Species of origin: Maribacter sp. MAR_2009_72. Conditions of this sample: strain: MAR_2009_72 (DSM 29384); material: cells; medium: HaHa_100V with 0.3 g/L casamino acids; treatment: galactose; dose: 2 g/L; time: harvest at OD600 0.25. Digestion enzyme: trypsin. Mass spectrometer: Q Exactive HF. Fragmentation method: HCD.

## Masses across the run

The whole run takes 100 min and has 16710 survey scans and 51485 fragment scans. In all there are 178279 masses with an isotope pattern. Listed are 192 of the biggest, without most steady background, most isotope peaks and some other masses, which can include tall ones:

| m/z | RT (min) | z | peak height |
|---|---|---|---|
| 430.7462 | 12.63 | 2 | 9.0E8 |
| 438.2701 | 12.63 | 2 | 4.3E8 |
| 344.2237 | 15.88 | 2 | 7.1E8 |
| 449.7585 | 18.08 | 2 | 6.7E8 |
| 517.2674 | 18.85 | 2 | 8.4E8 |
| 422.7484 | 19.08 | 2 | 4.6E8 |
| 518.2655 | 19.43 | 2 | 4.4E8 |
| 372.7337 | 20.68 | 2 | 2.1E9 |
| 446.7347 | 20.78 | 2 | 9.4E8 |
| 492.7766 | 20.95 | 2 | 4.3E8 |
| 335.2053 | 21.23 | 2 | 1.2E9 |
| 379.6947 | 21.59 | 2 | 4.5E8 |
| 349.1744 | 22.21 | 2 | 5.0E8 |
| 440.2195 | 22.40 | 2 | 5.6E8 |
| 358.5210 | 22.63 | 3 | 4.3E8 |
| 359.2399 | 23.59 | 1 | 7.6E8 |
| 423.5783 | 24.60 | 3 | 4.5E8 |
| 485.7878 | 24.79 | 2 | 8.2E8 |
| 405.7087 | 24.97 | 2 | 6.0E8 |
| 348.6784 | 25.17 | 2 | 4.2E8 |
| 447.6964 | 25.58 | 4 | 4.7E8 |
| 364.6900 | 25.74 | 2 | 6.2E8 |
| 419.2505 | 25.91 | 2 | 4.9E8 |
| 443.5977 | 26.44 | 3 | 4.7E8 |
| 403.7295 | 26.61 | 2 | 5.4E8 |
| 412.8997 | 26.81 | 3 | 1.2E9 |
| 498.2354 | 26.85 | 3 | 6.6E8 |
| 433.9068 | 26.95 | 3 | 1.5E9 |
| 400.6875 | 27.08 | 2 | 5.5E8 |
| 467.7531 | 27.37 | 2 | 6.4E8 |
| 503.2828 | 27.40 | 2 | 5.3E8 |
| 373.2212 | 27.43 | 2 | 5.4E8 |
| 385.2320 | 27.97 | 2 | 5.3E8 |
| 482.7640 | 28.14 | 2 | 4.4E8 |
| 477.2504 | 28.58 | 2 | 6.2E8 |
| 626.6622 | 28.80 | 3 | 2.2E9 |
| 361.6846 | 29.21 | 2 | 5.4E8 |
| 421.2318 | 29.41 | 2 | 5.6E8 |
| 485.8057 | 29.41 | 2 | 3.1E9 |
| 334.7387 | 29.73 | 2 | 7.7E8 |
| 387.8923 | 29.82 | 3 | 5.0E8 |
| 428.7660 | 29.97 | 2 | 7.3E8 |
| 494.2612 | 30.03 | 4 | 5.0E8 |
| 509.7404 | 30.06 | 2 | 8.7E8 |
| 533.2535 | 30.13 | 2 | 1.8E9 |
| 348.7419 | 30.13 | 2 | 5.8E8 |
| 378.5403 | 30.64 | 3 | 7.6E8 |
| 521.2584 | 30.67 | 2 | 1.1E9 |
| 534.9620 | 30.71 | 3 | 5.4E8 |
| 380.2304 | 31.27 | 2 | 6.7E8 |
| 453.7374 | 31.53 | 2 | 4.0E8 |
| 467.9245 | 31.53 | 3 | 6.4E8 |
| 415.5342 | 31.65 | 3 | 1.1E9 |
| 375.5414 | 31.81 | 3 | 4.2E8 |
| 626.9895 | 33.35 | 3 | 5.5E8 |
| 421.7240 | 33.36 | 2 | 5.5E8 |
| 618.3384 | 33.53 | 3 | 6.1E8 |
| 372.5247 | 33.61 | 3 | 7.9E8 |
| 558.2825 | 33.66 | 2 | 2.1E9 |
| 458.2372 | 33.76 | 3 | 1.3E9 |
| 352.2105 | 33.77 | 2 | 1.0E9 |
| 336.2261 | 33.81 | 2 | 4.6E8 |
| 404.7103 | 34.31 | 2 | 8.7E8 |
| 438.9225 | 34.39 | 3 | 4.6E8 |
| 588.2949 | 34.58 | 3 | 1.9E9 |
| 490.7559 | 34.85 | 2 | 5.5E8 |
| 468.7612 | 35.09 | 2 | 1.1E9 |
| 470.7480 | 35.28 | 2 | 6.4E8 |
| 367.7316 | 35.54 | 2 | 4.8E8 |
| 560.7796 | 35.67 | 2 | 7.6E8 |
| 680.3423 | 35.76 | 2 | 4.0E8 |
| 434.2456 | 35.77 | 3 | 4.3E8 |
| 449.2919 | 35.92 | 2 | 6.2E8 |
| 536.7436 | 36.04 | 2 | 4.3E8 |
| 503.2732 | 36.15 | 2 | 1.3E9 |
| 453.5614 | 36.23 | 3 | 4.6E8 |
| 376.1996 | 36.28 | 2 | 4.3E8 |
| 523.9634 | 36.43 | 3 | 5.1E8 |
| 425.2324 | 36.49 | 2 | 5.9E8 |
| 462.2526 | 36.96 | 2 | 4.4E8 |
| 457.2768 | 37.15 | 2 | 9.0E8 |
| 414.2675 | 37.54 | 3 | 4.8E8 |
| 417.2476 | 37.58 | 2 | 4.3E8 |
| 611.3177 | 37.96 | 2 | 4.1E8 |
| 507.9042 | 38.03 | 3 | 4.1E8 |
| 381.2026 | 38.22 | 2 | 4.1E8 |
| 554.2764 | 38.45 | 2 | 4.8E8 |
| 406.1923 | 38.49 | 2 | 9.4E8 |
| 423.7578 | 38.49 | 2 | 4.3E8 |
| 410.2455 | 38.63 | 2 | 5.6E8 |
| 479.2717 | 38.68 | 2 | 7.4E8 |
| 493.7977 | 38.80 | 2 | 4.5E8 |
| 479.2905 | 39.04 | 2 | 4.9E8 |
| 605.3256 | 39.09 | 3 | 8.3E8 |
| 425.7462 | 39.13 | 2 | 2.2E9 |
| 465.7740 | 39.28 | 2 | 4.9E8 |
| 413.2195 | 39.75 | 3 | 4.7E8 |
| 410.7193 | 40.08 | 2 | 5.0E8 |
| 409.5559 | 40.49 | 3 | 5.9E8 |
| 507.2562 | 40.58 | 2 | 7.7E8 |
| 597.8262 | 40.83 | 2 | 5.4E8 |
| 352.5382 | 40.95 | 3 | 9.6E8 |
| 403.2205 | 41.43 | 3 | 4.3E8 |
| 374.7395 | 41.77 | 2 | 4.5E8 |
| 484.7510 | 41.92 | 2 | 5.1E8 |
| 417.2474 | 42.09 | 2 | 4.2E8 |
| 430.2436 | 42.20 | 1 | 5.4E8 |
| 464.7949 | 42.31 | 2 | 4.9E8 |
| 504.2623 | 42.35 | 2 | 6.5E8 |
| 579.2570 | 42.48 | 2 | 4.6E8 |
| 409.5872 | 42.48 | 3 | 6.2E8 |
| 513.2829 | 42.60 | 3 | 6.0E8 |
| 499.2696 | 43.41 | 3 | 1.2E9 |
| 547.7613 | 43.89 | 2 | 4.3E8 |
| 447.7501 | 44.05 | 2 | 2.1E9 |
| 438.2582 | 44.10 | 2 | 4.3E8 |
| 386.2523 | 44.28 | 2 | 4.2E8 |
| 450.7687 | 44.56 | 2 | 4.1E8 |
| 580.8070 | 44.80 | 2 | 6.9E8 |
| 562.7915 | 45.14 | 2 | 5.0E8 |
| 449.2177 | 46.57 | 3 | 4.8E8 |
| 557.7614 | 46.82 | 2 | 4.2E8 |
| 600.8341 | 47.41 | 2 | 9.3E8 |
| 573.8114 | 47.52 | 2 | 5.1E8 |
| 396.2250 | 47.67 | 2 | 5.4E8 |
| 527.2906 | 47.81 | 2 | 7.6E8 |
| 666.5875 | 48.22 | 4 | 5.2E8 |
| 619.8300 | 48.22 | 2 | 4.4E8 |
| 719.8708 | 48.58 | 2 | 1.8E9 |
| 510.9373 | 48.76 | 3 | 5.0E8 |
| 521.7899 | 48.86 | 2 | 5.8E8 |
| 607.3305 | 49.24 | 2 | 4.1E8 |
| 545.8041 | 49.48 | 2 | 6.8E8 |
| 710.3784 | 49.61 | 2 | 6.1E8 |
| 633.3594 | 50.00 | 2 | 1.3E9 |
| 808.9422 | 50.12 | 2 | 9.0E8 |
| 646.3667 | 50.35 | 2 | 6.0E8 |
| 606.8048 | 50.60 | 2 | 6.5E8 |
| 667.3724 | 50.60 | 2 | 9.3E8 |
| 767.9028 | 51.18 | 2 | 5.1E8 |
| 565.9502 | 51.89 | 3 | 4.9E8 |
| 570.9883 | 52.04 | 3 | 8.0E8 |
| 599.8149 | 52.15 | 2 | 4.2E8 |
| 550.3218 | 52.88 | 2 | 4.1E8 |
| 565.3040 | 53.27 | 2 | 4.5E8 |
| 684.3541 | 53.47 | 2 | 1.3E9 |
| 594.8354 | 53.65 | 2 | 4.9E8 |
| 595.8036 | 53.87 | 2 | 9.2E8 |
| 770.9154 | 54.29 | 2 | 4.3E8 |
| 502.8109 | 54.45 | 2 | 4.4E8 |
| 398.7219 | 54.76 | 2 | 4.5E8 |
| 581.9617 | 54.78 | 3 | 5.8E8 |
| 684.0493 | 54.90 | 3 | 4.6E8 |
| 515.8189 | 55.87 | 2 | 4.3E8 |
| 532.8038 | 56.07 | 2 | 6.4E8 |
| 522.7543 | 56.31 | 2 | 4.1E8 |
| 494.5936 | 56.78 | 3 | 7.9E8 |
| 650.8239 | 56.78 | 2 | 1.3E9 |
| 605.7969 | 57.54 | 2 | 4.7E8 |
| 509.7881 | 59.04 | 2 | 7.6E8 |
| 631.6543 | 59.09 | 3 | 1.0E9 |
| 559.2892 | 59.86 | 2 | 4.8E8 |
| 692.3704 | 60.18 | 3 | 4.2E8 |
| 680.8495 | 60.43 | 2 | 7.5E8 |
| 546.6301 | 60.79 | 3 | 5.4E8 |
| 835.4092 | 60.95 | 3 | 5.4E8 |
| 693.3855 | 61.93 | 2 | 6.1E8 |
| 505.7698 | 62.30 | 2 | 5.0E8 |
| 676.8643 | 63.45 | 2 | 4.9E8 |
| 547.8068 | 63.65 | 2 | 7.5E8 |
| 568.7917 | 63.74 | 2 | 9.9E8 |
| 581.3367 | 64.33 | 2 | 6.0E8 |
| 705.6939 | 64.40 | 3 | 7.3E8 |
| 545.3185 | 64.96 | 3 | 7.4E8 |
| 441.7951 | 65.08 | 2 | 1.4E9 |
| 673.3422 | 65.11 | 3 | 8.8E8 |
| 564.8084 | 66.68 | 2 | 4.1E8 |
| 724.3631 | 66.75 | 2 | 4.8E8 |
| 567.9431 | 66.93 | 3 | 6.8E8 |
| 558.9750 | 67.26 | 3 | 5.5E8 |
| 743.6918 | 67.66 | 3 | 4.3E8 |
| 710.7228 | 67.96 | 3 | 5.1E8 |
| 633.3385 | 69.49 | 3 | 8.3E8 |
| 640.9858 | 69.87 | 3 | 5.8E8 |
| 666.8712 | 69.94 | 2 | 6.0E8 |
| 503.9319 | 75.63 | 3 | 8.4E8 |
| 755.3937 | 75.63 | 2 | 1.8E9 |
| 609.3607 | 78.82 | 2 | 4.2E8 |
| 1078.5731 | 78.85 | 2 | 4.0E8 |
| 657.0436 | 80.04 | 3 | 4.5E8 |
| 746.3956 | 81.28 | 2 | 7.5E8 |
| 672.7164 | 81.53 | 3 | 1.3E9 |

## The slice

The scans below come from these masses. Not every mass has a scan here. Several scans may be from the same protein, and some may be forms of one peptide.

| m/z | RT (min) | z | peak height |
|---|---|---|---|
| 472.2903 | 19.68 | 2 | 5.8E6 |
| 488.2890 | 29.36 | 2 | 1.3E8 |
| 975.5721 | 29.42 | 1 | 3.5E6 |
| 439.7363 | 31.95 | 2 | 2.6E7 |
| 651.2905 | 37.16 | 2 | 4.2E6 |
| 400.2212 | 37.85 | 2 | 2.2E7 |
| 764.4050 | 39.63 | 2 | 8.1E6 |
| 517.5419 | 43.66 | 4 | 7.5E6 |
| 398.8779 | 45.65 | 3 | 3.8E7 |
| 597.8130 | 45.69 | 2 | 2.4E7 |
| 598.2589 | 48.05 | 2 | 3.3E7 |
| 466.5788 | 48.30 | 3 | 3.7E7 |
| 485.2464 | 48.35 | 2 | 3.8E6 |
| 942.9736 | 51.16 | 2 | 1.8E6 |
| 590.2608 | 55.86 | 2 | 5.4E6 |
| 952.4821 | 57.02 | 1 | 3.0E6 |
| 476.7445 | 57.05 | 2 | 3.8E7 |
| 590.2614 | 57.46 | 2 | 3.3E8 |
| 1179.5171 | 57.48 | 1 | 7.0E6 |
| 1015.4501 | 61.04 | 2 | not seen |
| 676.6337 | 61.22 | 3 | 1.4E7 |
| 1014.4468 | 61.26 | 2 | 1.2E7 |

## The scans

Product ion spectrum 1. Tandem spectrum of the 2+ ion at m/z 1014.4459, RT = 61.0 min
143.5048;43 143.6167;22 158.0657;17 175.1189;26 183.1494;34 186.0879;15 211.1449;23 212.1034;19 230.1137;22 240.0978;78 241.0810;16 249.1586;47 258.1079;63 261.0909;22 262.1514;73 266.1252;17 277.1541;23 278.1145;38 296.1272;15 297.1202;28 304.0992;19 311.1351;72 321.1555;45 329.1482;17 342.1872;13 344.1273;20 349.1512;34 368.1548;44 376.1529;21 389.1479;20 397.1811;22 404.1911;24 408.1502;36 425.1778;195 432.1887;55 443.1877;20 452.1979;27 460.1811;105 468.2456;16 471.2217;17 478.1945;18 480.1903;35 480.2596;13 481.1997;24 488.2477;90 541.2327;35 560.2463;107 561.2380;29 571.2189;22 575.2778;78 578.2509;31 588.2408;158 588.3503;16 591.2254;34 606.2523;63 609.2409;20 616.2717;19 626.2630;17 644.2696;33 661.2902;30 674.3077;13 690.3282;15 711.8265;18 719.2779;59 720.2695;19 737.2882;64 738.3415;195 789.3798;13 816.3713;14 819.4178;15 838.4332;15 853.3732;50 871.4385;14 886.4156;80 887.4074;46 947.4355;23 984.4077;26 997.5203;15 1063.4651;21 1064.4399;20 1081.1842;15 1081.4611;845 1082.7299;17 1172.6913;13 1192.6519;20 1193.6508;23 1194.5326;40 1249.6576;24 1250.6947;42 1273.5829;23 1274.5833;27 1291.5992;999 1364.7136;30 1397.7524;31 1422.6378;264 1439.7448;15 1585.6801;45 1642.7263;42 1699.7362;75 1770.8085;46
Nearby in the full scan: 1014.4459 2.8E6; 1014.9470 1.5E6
Annotation:
  175.12 y1
  262.15 y2
  488.25 y4
  575.28 y5
  738.34 y6
  853.37 y7
  984.41 y8
  1081.46 y9
  541.23 y9²⁺
  1194.53 y10
  1291.60 y11
  1422.64 y12
  711.83 y12²⁺
  1642.73 y14
  1699.74 y15
  258.11 b2
  329.15 b3
  443.19 b5
  606.25 b6
  737.29 b7
  947.44 b9
  471.22 y4-NH3
  1063.47 y9-H2O
  1064.44 y9-NH3
  1273.58 y11-H2O
  1274.58 y11-NH3
  240.10 b2-H2O
  241.08 b2-NH3
  311.14 b3-H2O
  368.15 b4-H2O
  425.18 b5-H2O
  588.24 b6-H2O
  719.28 b7-H2O
  720.27 b7-NH3
  230.11 a2
  183.15 int. PI-CO
  186.09 int. AGG
  211.14 int. PI
  278.11 int. GGY
  342.19 int. MPI
  344.13 int. PMD
  349.15 int. AGGY
Suggested sequence: EQAGGYMPIPMDYSPESR (confident)

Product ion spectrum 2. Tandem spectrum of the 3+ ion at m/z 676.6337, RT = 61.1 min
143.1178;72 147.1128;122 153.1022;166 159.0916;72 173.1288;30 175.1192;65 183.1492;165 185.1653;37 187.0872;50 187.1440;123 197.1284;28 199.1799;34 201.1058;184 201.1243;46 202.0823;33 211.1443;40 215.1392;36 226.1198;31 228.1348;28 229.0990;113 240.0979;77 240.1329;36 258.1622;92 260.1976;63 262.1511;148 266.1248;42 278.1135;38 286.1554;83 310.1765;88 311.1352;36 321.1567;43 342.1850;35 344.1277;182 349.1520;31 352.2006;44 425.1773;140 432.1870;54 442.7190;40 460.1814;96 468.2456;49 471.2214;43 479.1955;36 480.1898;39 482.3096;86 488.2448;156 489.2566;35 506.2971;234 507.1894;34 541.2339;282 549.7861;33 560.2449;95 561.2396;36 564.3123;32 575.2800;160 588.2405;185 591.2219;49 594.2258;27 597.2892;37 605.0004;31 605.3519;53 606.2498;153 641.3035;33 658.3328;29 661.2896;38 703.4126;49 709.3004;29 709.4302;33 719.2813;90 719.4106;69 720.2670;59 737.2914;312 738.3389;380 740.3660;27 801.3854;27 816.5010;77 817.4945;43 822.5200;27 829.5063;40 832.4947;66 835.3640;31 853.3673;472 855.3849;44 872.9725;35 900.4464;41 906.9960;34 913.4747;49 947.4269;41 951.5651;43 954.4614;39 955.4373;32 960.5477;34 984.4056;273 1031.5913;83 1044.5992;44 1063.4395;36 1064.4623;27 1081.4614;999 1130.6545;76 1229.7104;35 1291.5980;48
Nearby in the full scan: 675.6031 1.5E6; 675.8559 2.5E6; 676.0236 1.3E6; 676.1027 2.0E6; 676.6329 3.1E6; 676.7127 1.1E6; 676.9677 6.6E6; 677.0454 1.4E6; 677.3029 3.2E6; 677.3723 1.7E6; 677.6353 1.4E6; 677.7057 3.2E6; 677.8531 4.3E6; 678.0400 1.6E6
The same neutral mass as scan 1, in a different charge state and at about the same time. Recurring here: scan 1's y4, y5, y6, y7, y8, y9, y9²⁺ and y11.
Annotation:
  175.12 y1
  262.15 y2
  488.24 y4
  575.28 y5
  738.34 y6
  853.37 y7
  984.41 y8
  1081.46 y9
  541.23 y9²⁺
  1291.60 y11
  606.25 b6
  737.29 b7
  947.43 b9
  471.22 y4-NH3
  835.36 y7-H2O
  1063.44 y9-H2O
  240.10 b2-H2O
  311.14 b3-H2O
  425.18 b5-H2O
  588.24 b6-H2O
  719.28 b7-H2O
  720.27 b7-NH3
  709.30 a7
  183.15 int. PI-CO
  201.11 int. MP-CO
  211.14 int. PI
  229.10 int. MP
  278.11 int. GGY
  342.19 int. MPI
  344.13 int. PMD
  349.15 int. AGGY
  507.19 int. PMDY
  594.23 int. PMDYS
Suggested sequence: EQAGGYMPIPMDYSPESR (confident)

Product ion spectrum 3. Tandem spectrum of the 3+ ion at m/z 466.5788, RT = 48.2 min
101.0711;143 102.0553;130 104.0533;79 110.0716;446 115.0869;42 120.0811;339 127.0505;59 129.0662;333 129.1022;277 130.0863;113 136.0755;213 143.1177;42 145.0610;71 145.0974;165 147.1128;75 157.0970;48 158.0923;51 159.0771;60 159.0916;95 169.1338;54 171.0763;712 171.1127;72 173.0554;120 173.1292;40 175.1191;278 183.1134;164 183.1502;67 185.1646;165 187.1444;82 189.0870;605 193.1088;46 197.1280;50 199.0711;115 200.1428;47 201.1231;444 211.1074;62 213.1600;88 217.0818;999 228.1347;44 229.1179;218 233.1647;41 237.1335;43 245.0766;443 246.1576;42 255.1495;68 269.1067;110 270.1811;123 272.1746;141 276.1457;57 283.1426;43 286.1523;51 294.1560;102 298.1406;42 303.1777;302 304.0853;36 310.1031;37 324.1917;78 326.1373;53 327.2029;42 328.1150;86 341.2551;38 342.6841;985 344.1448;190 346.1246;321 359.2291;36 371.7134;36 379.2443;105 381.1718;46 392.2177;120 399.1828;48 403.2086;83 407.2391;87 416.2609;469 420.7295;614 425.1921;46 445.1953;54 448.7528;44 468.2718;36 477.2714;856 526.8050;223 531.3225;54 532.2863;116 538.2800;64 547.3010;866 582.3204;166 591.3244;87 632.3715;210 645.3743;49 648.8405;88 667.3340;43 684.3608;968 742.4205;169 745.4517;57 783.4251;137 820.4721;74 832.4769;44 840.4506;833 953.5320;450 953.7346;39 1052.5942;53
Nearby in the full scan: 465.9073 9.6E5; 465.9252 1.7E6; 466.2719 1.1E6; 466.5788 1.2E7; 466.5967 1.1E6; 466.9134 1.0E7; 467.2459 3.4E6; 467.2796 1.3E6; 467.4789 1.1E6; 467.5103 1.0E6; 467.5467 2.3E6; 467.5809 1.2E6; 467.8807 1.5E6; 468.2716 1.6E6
Annotation:
  175.12 y1
  246.16 y2
  303.18 y3
  416.26 y4
  547.30 y5
  684.36 y6
  342.68 y6²⁺
  783.43 y7
  392.22 y7²⁺
  840.45 y8
  420.73 y8²⁺
  953.53 y9
  477.27 y9²⁺
  1052.59 y10
  526.81 y10²⁺
  591.32 y11²⁺
  648.84 y12²⁺
  217.08 b2
  346.12 b3
  445.20 b4
  158.09 y1-NH3
  286.15 y3-NH3
  667.33 y6-NH3
  582.32 y11-H2O²⁺
  199.07 b2-H2O
  328.12 b3-H2O
  189.09 a2
  101.07 int. GA-CO
  129.07 int. GA
  129.10 int. GV-CO
  143.12 int. LG-CO
  157.10 int. GV
  171.11 int. LG
  185.16 int. VL-CO
  201.12 int. EV-CO
  211.11 int. EV-H2O
  213.16 int. VL
  229.12 int. EV
  237.13 int. VH
  245.08 int. DE
  269.11 int. HM
  270.18 int. VLG
  294.16 int. GVH
  326.14 int. DEV-H2O
  344.14 int. DEV
  407.24 int. LGVH
  102.06 imm. E
  104.05 imm. M
  110.07 imm. H
Suggested sequence: TDEVLGVHMIGAR (confident)

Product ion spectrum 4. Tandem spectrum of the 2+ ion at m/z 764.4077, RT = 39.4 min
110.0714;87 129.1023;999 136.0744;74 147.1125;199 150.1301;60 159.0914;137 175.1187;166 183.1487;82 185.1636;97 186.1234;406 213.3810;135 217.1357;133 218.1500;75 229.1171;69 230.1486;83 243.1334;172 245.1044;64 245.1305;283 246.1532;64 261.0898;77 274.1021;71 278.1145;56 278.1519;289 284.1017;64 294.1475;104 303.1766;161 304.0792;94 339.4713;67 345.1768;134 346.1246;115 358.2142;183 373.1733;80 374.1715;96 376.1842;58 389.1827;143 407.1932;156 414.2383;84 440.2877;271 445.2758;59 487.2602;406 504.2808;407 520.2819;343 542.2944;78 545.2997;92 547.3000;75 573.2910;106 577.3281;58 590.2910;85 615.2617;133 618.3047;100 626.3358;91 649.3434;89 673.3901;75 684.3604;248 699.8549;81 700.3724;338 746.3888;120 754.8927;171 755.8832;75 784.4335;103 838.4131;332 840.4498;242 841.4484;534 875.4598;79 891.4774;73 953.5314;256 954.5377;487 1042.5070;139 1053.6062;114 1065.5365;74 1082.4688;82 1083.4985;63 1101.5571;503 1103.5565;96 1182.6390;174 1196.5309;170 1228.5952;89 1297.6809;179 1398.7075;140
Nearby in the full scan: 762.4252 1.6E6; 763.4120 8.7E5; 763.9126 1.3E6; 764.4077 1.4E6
Annotation:
  175.12 y1
  246.15 y2
  303.18 y3
  547.30 y5
  684.36 y6
  840.45 y8
  953.53 y9
  230.15 b2
  345.18 b3
  573.29 b5
  754.89 parent-NH3²⁺
  110.07 imm. H
  841.45 y8+i
  954.54 y9+i
Suggested sequence: KTDEVLGVHMIGAR as its M+2 isotope (probable)

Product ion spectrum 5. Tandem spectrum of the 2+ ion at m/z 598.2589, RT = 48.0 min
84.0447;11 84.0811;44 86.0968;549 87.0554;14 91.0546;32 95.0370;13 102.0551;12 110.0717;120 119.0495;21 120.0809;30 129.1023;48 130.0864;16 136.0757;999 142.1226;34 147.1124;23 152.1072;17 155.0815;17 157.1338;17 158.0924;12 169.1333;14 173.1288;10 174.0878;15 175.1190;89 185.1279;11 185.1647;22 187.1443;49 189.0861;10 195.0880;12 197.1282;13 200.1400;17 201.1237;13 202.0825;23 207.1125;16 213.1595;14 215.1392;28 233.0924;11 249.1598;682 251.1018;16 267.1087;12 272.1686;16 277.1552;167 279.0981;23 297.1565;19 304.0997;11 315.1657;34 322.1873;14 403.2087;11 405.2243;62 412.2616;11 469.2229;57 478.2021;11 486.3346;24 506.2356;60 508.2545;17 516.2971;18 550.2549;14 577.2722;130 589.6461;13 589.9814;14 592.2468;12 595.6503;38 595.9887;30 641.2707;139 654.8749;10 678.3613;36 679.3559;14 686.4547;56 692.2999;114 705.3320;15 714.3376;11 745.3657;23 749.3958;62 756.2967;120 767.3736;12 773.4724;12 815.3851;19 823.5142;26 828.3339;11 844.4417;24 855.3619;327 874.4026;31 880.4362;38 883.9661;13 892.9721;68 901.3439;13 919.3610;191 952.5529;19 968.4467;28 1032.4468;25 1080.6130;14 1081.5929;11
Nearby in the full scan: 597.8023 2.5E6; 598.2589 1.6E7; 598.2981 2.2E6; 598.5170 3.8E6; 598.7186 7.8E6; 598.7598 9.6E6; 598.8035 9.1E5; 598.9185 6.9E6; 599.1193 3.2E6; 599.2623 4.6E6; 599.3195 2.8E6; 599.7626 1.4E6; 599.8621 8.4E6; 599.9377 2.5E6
Annotation:
  175.12 y1
  469.22 y3
  641.27 y5
  756.30 y6
  919.36 y7
  1032.45 y8
  277.16 b2
  158.09 y1-NH3
  405.22 y3-CH4SO
  577.27 y5-CH4SO
  692.30 y6-CH4SO
  855.36 y7-CH4SO
  901.34 y7-H2O
  968.45 y8-CH4SO
  249.16 a2
  251.10 int. YD-CO
  279.10 int. YD
  86.10 imm. L/I
  120.08 imm. F
  136.08 imm. Y
Suggested sequence: YLYDGDFM[+15.9949]R (confident)
Probably co-isolated: NSLMAGITTMR [z=2] - b2 202.08, b3 315.17, y4 508.25, y6 678.36, y7 749.40, y8 880.44

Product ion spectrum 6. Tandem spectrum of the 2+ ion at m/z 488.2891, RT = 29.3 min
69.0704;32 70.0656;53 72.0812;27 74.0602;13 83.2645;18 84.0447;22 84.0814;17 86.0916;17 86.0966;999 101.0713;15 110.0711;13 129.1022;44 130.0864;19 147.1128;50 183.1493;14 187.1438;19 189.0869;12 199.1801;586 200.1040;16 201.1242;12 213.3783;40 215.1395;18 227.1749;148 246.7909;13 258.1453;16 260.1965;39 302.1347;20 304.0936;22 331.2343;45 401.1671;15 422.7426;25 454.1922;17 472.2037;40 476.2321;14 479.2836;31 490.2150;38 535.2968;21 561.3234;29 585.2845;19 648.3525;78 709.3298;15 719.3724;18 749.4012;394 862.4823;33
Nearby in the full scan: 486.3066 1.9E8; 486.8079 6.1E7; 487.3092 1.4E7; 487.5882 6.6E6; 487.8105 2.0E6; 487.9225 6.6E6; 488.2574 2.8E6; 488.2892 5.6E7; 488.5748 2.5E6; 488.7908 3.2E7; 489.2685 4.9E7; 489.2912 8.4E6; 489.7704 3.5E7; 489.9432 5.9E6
Annotation:
  147.11 y1
  260.20 y2
  331.23 y3
  561.32 y5
  648.35 y6
  749.40 y7
  862.48 y8
  227.17 b2
  129.10 y1-H2O
  130.09 y1-NH3
  422.74 y8-H2O²⁺
  199.18 a2
  479.28 parent-H2O²⁺
  187.14 int. IT-CO
  189.09 int. TS
  215.14 int. IT
  302.13 int. TEA
  74.06 imm. T
  84.04 imm. E-H2O
  84.08 imm. K-NH3
  86.10 imm. L/I
Suggested sequence: IITSTEALK (confident)

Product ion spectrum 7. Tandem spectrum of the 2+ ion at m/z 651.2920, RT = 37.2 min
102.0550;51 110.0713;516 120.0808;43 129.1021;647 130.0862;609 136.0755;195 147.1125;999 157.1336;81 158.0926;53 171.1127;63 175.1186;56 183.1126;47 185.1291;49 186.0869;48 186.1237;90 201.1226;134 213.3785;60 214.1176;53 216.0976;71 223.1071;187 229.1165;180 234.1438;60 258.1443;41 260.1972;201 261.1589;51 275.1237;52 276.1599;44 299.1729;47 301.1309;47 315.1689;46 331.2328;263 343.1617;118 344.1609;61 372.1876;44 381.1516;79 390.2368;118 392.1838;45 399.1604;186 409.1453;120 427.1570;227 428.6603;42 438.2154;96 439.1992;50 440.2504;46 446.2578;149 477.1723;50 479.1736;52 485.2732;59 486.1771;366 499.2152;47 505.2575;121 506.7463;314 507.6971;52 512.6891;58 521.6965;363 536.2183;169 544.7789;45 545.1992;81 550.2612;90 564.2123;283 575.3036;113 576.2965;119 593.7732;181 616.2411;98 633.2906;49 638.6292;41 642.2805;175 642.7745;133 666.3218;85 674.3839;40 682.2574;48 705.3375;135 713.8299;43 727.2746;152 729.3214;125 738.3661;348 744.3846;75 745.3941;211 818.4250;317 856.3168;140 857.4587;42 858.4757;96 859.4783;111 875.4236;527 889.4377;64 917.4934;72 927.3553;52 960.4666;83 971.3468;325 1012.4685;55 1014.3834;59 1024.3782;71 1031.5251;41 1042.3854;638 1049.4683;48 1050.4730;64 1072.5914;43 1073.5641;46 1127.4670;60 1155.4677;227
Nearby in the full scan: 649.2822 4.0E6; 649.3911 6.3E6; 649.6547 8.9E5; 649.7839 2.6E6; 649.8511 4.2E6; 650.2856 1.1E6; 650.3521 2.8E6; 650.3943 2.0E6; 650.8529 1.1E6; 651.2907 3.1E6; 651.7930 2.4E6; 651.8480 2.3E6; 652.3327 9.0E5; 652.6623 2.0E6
Annotation:
  147.11 y1
  260.20 y2
  331.23 y3
  446.26 y4
  575.30 y5
  738.37 y6
  875.42 y7
  438.22 y7²⁺
  506.75 y8²⁺
  550.26 y9²⁺
  593.77 y10²⁺
  427.16 b4
  564.21 b5
  727.27 b6
  856.32 b7
  428.66 b7²⁺
  971.35 b8
  486.18 b8²⁺
  1042.39 b9
  521.70 b9²⁺
  1155.47 b10
  129.10 y1-H2O
  130.09 y1-NH3
  409.15 b4-H2O
  477.17 b8-H2O²⁺
  1024.38 b9-H2O
  512.69 b9-H2O²⁺
  399.16 a4
  536.22 a5
  1014.38 a9
  1127.47 a10
  642.28 parent-H2O²⁺
  642.77 parent-NH3²⁺
  157.13 int. AI-CO
  185.13 int. AI
  275.12 int. HH
  301.13 int. HY
  479.17 int. YEDA
  545.20 int. HYED
  102.06 imm. E
  110.07 imm. H
  136.08 imm. Y
Suggested sequence: DSSHHYEDAIK (confident)

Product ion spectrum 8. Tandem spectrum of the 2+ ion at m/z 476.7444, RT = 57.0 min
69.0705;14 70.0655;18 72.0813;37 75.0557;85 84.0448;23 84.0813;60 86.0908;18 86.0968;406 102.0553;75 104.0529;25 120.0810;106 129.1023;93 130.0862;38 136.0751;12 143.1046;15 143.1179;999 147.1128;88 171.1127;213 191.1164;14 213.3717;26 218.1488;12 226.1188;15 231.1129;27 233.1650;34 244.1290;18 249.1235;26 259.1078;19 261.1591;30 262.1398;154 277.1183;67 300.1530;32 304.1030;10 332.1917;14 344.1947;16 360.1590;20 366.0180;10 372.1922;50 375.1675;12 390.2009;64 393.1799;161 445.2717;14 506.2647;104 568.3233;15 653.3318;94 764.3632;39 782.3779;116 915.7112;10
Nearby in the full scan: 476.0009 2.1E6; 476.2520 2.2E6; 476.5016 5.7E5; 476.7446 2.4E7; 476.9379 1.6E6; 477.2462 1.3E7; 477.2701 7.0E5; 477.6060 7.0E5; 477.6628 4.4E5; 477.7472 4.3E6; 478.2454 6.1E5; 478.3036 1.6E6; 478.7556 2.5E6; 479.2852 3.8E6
Annotation:
  147.11 y1
  262.14 y2
  393.18 y3
  506.26 y4
  653.33 y5
  782.38 y6
  171.11 b2
  300.15 b3
  129.10 y1-H2O
  130.09 y1-NH3
  244.13 y2-H2O
  375.17 y3-H2O
  764.36 y6-H2O
  143.12 a2
  233.17 int. FL-CO
  249.12 int. EF-CO
  259.11 int. EF-H2O
  261.16 int. FL
  277.12 int. EF
  360.16 int. LMD
  372.19 int. IEF-H2O
  390.20 int. IEF
  84.04 imm. E-H2O
  84.08 imm. K-NH3
  86.10 imm. L/I
  102.06 imm. E
  104.05 imm. M
  120.08 imm. F
Suggested sequence: GIEFLMDK (confident)

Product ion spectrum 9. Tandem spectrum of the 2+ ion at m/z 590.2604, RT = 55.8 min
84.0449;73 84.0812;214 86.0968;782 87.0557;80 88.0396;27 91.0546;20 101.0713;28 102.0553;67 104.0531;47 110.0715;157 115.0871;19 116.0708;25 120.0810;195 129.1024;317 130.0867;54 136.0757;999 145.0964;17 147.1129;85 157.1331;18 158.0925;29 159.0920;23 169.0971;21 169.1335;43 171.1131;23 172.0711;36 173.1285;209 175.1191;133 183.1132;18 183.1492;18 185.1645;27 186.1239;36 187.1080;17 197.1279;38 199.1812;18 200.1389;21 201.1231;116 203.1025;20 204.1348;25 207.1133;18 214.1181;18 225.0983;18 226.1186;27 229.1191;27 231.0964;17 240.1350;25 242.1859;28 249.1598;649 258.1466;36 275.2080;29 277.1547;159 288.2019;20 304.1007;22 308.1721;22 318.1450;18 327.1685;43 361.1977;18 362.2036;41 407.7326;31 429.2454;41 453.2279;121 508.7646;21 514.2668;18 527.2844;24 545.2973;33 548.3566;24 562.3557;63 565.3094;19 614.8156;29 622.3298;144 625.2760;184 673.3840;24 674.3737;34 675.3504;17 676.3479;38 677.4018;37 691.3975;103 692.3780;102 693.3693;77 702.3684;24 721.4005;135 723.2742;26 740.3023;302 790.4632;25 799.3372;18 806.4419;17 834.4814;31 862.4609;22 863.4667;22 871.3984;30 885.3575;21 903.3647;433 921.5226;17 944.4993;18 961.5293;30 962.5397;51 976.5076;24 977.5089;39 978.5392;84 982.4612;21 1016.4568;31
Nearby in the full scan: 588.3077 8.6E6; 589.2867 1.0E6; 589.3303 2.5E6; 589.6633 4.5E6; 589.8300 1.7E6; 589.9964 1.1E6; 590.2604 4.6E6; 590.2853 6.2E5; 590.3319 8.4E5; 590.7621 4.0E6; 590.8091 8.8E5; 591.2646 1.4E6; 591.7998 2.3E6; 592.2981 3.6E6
Relative to scan 5, the neutral mass is about 16.00 Da lighter. Shared peaks include scan 5's b2 and y1. Shifted by that mass: that scan's y3 to 453.23, y5 to 625.28, y6 to 740.30, y7 to 903.36, y8 to 1016.46.
Annotation:
  175.12 y1
  453.23 y3
  625.28 y5
  740.30 y6
  903.36 y7
  1016.46 y8
  277.15 b2
  158.09 y1-NH3
  723.27 y6-NH3
  885.36 y7-H2O
  249.16 a2
  86.10 imm. L/I
  88.04 imm. D
  104.05 imm. M
  120.08 imm. F
  136.08 imm. Y
Suggested sequence: YLYDGDFMR (confident)
Probably co-isolated: KSLESFLGNVESSLKK [z=3] - y1 147.11, y2 275.21, y5 562.36, y6 691.40, y7 790.46, b8 862.46, y9 961.53, b9 976.51

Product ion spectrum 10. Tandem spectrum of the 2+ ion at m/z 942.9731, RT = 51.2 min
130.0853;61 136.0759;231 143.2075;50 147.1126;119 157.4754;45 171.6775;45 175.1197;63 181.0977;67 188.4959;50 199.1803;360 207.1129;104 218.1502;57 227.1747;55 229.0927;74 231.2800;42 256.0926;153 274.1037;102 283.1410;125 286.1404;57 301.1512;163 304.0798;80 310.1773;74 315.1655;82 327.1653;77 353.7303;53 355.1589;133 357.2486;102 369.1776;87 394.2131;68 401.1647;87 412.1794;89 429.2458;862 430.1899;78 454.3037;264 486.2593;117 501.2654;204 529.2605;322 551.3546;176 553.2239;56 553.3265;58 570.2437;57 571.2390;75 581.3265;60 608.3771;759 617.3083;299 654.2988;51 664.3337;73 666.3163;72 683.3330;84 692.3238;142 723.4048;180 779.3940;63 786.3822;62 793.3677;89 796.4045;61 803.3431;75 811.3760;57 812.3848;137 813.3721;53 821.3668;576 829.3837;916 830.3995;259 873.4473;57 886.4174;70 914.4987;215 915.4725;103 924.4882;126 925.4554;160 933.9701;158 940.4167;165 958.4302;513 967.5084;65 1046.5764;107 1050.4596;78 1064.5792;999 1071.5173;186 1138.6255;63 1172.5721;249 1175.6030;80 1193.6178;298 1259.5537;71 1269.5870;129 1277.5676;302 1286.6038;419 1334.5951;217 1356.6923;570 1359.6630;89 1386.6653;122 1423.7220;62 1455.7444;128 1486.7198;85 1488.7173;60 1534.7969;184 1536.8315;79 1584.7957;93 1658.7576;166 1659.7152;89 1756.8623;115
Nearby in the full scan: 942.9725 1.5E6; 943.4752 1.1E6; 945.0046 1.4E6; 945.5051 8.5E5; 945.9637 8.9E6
Annotation:
  147.11 y1
  357.25 y3
  454.30 y4
  551.35 y5
  608.38 y6
  723.40 y7
  1064.58 y10
  1193.62 y11
  1356.69 y12
  1455.74 y13
  1584.80 y14
  1756.86 y16
  301.15 b3
  430.19 b4
  529.26 b5
  692.32 b6
  821.37 b7
  1277.57 b11
  1334.60 b12
  813.37 b15²⁺
  130.09 y1-NH3
  1046.58 y10-H2O
  1175.60 y11-H2O
  283.14 b3-H2O
  412.18 b4-H2O
  1259.55 b11-H2O
  501.27 a5
  664.33 a6
  793.37 a7
  933.97 parent-H2O²⁺
  286.14 int. IDG
  401.16 int. GDEV
  136.08 imm. Y
Suggested sequence: KGDEVYEPMIDGPPPLK (confident)

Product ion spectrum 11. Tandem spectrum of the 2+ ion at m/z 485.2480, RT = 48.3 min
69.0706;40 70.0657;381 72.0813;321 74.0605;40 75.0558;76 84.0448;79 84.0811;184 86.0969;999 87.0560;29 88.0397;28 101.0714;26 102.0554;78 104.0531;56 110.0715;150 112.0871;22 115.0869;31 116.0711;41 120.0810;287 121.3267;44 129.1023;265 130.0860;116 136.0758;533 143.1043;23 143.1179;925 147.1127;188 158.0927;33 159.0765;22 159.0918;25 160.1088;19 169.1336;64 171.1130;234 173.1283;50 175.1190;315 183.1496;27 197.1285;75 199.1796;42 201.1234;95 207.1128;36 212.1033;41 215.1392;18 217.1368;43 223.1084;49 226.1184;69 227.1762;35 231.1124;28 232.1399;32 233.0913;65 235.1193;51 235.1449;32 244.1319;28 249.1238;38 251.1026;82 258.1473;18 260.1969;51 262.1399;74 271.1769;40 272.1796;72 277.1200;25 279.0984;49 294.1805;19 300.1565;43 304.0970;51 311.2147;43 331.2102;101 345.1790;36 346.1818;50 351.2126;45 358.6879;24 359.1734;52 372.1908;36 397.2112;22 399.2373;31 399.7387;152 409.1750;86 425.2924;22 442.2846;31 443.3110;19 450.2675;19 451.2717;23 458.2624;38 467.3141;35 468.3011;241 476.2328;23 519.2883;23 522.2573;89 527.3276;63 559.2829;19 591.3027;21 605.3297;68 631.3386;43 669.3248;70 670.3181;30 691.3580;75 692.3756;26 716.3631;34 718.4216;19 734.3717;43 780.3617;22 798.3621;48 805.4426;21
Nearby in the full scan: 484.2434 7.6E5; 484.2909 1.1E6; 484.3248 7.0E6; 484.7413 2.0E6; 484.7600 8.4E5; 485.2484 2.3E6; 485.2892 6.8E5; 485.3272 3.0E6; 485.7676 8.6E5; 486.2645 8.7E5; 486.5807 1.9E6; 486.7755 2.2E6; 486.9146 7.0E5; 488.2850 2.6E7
Annotation:
  147.11 y1
  262.14 y2
  409.18 y3
  522.26 y4
  669.32 y5
  798.36 y6
  171.11 b2
  300.16 b3
  129.10 y1-H2O
  130.09 y1-NH3
  244.13 y2-H2O
  345.18 y3-CH4SO
  458.26 y4-CH4SO
  605.33 y5-CH4SO
  734.37 y6-CH4SO
  780.36 y6-H2O
  143.12 a2
  476.23 parent-NH3²⁺
  84.04 imm. E-H2O
  84.08 imm. K-NH3
  86.10 imm. L/I
  88.04 imm. D
  102.06 imm. E
  104.05 imm. M
  120.08 imm. F
Suggested sequence: GIEFLM[+15.9949]DK as its M+1 isotope (likely)

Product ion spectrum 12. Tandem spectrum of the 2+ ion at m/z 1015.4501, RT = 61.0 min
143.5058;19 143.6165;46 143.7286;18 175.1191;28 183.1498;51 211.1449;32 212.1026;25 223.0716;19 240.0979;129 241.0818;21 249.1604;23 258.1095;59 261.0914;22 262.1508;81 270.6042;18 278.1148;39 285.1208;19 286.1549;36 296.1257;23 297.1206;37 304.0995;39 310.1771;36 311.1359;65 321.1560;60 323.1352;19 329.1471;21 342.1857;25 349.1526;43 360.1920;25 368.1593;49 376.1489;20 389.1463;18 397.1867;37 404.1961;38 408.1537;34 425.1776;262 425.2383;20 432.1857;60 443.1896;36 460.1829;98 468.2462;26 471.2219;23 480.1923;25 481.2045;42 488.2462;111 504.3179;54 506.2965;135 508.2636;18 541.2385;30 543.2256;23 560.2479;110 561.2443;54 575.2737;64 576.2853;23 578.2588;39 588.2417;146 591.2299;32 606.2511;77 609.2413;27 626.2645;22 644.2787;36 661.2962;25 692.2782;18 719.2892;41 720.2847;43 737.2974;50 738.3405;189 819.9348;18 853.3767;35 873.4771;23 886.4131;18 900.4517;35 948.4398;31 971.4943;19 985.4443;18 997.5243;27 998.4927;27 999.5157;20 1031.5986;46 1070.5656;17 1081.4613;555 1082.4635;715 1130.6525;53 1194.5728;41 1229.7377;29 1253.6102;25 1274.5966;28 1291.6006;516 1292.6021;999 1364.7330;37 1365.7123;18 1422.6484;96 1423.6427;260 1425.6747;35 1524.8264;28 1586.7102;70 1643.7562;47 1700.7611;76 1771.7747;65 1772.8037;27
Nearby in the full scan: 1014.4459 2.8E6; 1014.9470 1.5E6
Annotation:
  175.12 y1
  262.15 y2
  488.25 y4
  575.27 y5
  738.34 y6
  853.38 y7
  1081.46 y9
  541.24 y9²⁺
  1291.60 y11
  1422.65 y12
  258.11 b2
  329.15 b3
  443.19 b5
  606.25 b6
  737.30 b7
  471.22 y4-NH3
  240.10 b2-H2O
  241.08 b2-NH3
  311.14 b3-H2O
  368.16 b4-H2O
  425.18 b5-H2O
  588.24 b6-H2O
  719.29 b7-H2O
  578.26 a6
  278.11 int. GGY
  342.19 int. MPI
  349.15 int. AGGY
  1082.46 y9+i
  1292.60 y11+i
  1423.64 y12+i
Suggested sequence: EQAGGYMPIPMDYSPESR as its M+2 isotope (confident)

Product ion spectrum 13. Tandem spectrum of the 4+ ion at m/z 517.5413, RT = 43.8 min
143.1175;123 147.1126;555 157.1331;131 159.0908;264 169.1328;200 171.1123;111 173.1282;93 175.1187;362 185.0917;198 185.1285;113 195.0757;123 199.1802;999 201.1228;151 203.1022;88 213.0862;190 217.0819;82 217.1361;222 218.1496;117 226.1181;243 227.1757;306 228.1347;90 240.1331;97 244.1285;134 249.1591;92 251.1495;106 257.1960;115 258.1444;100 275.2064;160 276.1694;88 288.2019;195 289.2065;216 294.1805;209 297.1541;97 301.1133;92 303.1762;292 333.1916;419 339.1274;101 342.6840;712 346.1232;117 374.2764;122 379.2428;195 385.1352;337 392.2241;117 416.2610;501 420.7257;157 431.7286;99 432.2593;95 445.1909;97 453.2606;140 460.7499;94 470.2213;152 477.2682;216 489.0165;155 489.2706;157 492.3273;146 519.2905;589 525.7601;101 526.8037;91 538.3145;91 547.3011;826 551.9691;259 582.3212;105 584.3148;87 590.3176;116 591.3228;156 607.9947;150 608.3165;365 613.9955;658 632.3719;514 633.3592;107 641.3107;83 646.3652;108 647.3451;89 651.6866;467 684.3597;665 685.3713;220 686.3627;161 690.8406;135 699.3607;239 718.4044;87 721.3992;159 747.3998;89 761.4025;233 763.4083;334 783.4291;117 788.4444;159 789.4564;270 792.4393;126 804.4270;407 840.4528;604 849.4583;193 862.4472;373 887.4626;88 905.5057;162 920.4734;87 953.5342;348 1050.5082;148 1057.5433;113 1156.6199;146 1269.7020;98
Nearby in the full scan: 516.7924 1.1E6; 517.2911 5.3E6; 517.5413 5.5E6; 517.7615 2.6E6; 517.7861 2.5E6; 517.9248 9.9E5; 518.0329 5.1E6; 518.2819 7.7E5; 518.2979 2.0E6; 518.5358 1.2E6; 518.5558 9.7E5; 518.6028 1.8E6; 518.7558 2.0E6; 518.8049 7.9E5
Annotation:
  175.12 y1
  303.18 y3
  416.26 y4
  547.30 y5
  684.36 y6
  342.68 y6²⁺
  783.43 y7
  392.22 y7²⁺
  840.45 y8
  420.73 y8²⁺
  953.53 y9
  477.27 y9²⁺
  526.80 y10²⁺
  591.32 y11²⁺
  699.36 y13²⁺
  763.41 y14²⁺
  551.97 y15³⁺
  590.32 y16³⁺
  614.00 y17³⁺
  460.75 y17⁴⁺
  651.69 y18³⁺
  489.02 y18⁴⁺
  227.18 b2
  582.32 y11-H2O²⁺
  690.84 y13-NH3²⁺
  633.36 b12-H2O²⁺
  199.18 a2
  143.12 int. LG-CO
  157.13 int. LA-CO
  171.11 int. LG
  185.13 int. LA
  217.08 int. TD
  244.13 int. DK
  257.20 int. KK
  346.12 int. TDE
  445.19 int. TDEV
  489.27 y18⁴⁺+i
Suggested sequence: ILADKKTDEVLGVHMIGAR as its M+1 isotope (confident)

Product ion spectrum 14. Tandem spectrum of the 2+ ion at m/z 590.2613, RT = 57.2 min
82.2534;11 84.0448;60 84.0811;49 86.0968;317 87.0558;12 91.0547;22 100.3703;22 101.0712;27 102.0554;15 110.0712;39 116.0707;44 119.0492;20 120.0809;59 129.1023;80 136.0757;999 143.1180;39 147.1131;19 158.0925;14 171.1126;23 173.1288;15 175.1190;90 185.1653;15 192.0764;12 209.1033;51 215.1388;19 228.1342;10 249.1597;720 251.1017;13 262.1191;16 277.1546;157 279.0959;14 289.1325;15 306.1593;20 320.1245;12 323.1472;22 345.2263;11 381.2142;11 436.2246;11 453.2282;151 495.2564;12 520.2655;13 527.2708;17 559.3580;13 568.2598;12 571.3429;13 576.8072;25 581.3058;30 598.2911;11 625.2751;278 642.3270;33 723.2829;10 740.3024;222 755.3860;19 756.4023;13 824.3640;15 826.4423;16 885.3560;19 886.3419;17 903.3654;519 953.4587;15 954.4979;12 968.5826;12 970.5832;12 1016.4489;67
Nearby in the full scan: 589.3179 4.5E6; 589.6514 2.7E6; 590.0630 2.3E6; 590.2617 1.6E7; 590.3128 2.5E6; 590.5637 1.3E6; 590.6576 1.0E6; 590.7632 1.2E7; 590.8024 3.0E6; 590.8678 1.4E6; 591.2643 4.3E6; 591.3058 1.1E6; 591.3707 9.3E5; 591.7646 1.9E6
Same precursor as scan 9. Recurring here: that scan's b2, y1, y3, y5, y6, y7 and y8.
Annotation:
  175.12 y1
  306.16 y2
  453.23 y3
  568.26 y4
  625.28 y5
  740.30 y6
  903.37 y7
  1016.45 y8
  277.15 b2
  158.09 y1-NH3
  289.13 y2-NH3
  723.28 y6-NH3
  885.36 y7-H2O
  886.34 y7-NH3
  249.16 a2
  251.10 int. YD-CO
  279.10 int. YD
  320.12 int. GDF
  86.10 imm. L/I
  120.08 imm. F
  136.08 imm. Y
Suggested sequence: YLYDGDFMR (confident)

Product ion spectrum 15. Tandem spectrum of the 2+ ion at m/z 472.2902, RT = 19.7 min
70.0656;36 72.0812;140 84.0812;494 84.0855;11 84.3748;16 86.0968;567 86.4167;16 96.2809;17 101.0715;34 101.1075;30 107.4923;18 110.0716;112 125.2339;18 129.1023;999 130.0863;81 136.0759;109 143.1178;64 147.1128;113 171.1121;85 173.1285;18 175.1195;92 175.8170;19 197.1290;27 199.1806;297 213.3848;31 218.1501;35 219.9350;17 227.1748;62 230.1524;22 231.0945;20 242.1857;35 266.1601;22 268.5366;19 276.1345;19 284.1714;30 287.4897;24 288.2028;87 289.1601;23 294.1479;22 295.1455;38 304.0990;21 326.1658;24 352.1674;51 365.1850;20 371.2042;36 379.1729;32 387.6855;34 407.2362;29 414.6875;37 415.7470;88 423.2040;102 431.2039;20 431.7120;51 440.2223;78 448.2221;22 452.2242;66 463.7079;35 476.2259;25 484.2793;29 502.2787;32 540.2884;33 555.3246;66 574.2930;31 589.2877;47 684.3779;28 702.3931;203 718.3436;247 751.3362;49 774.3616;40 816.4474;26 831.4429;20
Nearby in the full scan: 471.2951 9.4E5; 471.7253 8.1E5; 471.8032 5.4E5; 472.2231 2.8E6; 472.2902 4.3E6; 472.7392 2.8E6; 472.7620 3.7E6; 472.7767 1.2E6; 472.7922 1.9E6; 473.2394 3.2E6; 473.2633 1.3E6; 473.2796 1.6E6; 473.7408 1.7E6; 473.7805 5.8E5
Annotation:
  147.11 y1
  284.17 y2
  371.20 y3
  555.32 y5
  702.39 y6
  415.75 y7²⁺
  242.19 b2
  129.10 y1-H2O
  130.09 y1-NH3
  266.16 y2-H2O
  684.38 y6-H2O
  407.24 y7-NH3²⁺
  84.08 imm. K-NH3
  86.10 imm. L/I
  101.11 imm. K
  110.07 imm. H
Suggested sequence: IKFALSHK (probable)

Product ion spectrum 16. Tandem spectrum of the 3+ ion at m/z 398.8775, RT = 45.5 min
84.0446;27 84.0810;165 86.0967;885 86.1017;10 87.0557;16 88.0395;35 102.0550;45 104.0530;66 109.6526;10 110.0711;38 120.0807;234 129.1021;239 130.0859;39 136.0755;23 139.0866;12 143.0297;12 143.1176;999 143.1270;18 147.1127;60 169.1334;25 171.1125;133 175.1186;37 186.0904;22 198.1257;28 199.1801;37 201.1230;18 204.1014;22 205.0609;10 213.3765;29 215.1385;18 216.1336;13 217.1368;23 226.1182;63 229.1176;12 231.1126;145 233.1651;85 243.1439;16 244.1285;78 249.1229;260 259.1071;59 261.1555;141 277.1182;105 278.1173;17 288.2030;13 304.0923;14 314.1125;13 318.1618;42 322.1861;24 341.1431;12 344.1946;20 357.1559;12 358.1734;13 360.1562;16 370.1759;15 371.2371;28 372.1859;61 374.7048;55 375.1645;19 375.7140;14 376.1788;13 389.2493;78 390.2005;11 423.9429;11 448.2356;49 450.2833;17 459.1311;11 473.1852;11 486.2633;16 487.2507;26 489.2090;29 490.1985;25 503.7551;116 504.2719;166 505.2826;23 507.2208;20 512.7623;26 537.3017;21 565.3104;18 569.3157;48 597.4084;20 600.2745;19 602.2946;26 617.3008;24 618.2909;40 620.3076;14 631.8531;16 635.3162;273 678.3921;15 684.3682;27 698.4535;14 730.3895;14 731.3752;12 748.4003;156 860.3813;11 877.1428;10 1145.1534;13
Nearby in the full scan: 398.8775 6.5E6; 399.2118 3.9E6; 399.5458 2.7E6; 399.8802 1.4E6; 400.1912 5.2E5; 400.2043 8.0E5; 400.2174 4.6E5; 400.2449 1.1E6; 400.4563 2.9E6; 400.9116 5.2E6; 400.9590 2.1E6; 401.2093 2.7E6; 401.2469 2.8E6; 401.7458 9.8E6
Relative to scan 8, the neutral mass is about 242.14 Da heavier. Recurring here: scan 8's b2 and y1. Moved by the same mass: that scan's y2 to 504.27 (y4 here), y3 to 635.32 (y5 here), y4 to 748.40 (y6 here).
Annotation:
  147.11 y1
  261.16 y2
  389.25 y3
  504.27 y4
  635.32 y5
  318.16 y5²⁺
  748.40 y6
  374.70 y6²⁺
  448.24 y7²⁺
  512.76 y8²⁺
  171.11 b2
  129.10 y1-H2O
  130.09 y1-NH3
  243.14 y2-H2O
  244.13 y2-NH3
  371.24 y3-H2O
  486.26 y4-H2O
  487.25 y4-NH3
  617.30 y5-H2O
  618.29 y5-NH3
  730.39 y6-H2O
  731.38 y6-NH3
  503.76 y8-H2O²⁺
  143.12 a2
  249.12 int. EF-CO
  259.11 int. EF-H2O
  277.12 int. EF
  358.17 int. DKN
  360.16 int. LMD
  390.20 int. IEF
  489.21 int. MDKN
  84.04 imm. E-H2O
  84.08 imm. K-NH3
  86.10 imm. L/I
  87.06 imm. N
  88.04 imm. D
  102.06 imm. E
  104.05 imm. M
  120.08 imm. F
Suggested sequence: GIEFLMDKNK (confident)

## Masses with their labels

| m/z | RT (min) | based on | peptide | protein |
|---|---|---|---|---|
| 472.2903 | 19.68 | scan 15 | IKFALSHK | a variant or close relative of Dihydrolipoyl dehydrogenase (A0A1H4R0V4) |
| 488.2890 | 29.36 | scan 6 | IITSTEALK | a variant or close relative of Dihydrolipoyl dehydrogenase (A0A1H4R0V4) |
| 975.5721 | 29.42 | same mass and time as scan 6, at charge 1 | IITSTEALK | a variant or close relative of Dihydrolipoyl dehydrogenase (A0A1H4R0V4) |
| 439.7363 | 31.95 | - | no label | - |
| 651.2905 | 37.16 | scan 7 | DSSHHYEDAIK | Dihydrolipoyl dehydrogenase (A0A1H4R0V4) |
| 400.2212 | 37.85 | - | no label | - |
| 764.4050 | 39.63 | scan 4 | KTDEVLGVHMIGAR as its M+2 isotope | a variant or close relative of Dihydrolipoyl dehydrogenase (A0A1H4R0V4) |
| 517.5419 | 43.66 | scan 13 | ILADKKTDEVLGVHMIGAR as its M+1 isotope | a variant or close relative of Dihydrolipoyl dehydrogenase (A0A1H4R0V4) |
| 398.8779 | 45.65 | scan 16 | GIEFLMDKNK | Dihydrolipoyl dehydrogenase (A0A1H4R0V4) |
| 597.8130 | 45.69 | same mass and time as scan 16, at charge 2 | GIEFLMDKNK | Dihydrolipoyl dehydrogenase (A0A1H4R0V4) |
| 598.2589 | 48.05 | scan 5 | YLYDGDFM[+15.9949]R | - |
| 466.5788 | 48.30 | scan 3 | TDEVLGVHMIGAR | a variant or close relative of Dihydrolipoyl dehydrogenase (A0A1H4R0V4) |
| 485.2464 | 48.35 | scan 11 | GIEFLM[+15.9949]DK as its M+1 isotope (uncertain) | Dihydrolipoyl dehydrogenase (A0A1H4R0V4), if the peptide is right |
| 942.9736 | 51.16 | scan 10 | KGDEVYEPMIDGPPPLK | - |
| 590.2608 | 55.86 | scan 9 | YLYDGDFMR | - |
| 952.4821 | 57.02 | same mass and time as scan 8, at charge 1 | GIEFLMDK | Dihydrolipoyl dehydrogenase (A0A1H4R0V4) |
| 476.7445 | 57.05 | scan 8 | GIEFLMDK | Dihydrolipoyl dehydrogenase (A0A1H4R0V4) |
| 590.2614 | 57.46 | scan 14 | YLYDGDFMR | - |
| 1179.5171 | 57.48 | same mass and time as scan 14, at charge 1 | YLYDGDFMR | - |
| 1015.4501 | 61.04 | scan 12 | EQAGGYMPIPMDYSPESR as its M+2 isotope | - |
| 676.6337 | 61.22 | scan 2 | EQAGGYMPIPMDYSPESR | - |
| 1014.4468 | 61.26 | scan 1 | EQAGGYMPIPMDYSPESR | - |

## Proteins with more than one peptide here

- Scans 3, 4, 6, 7, 8, 13, 15 and 16: 8 peptides of Dihydrolipoyl dehydrogenase (SAMN05192540_2727, A0A1H4R0V4, Maribacter dokdonensis) or of its close relatives. Scan 11 may belong here too.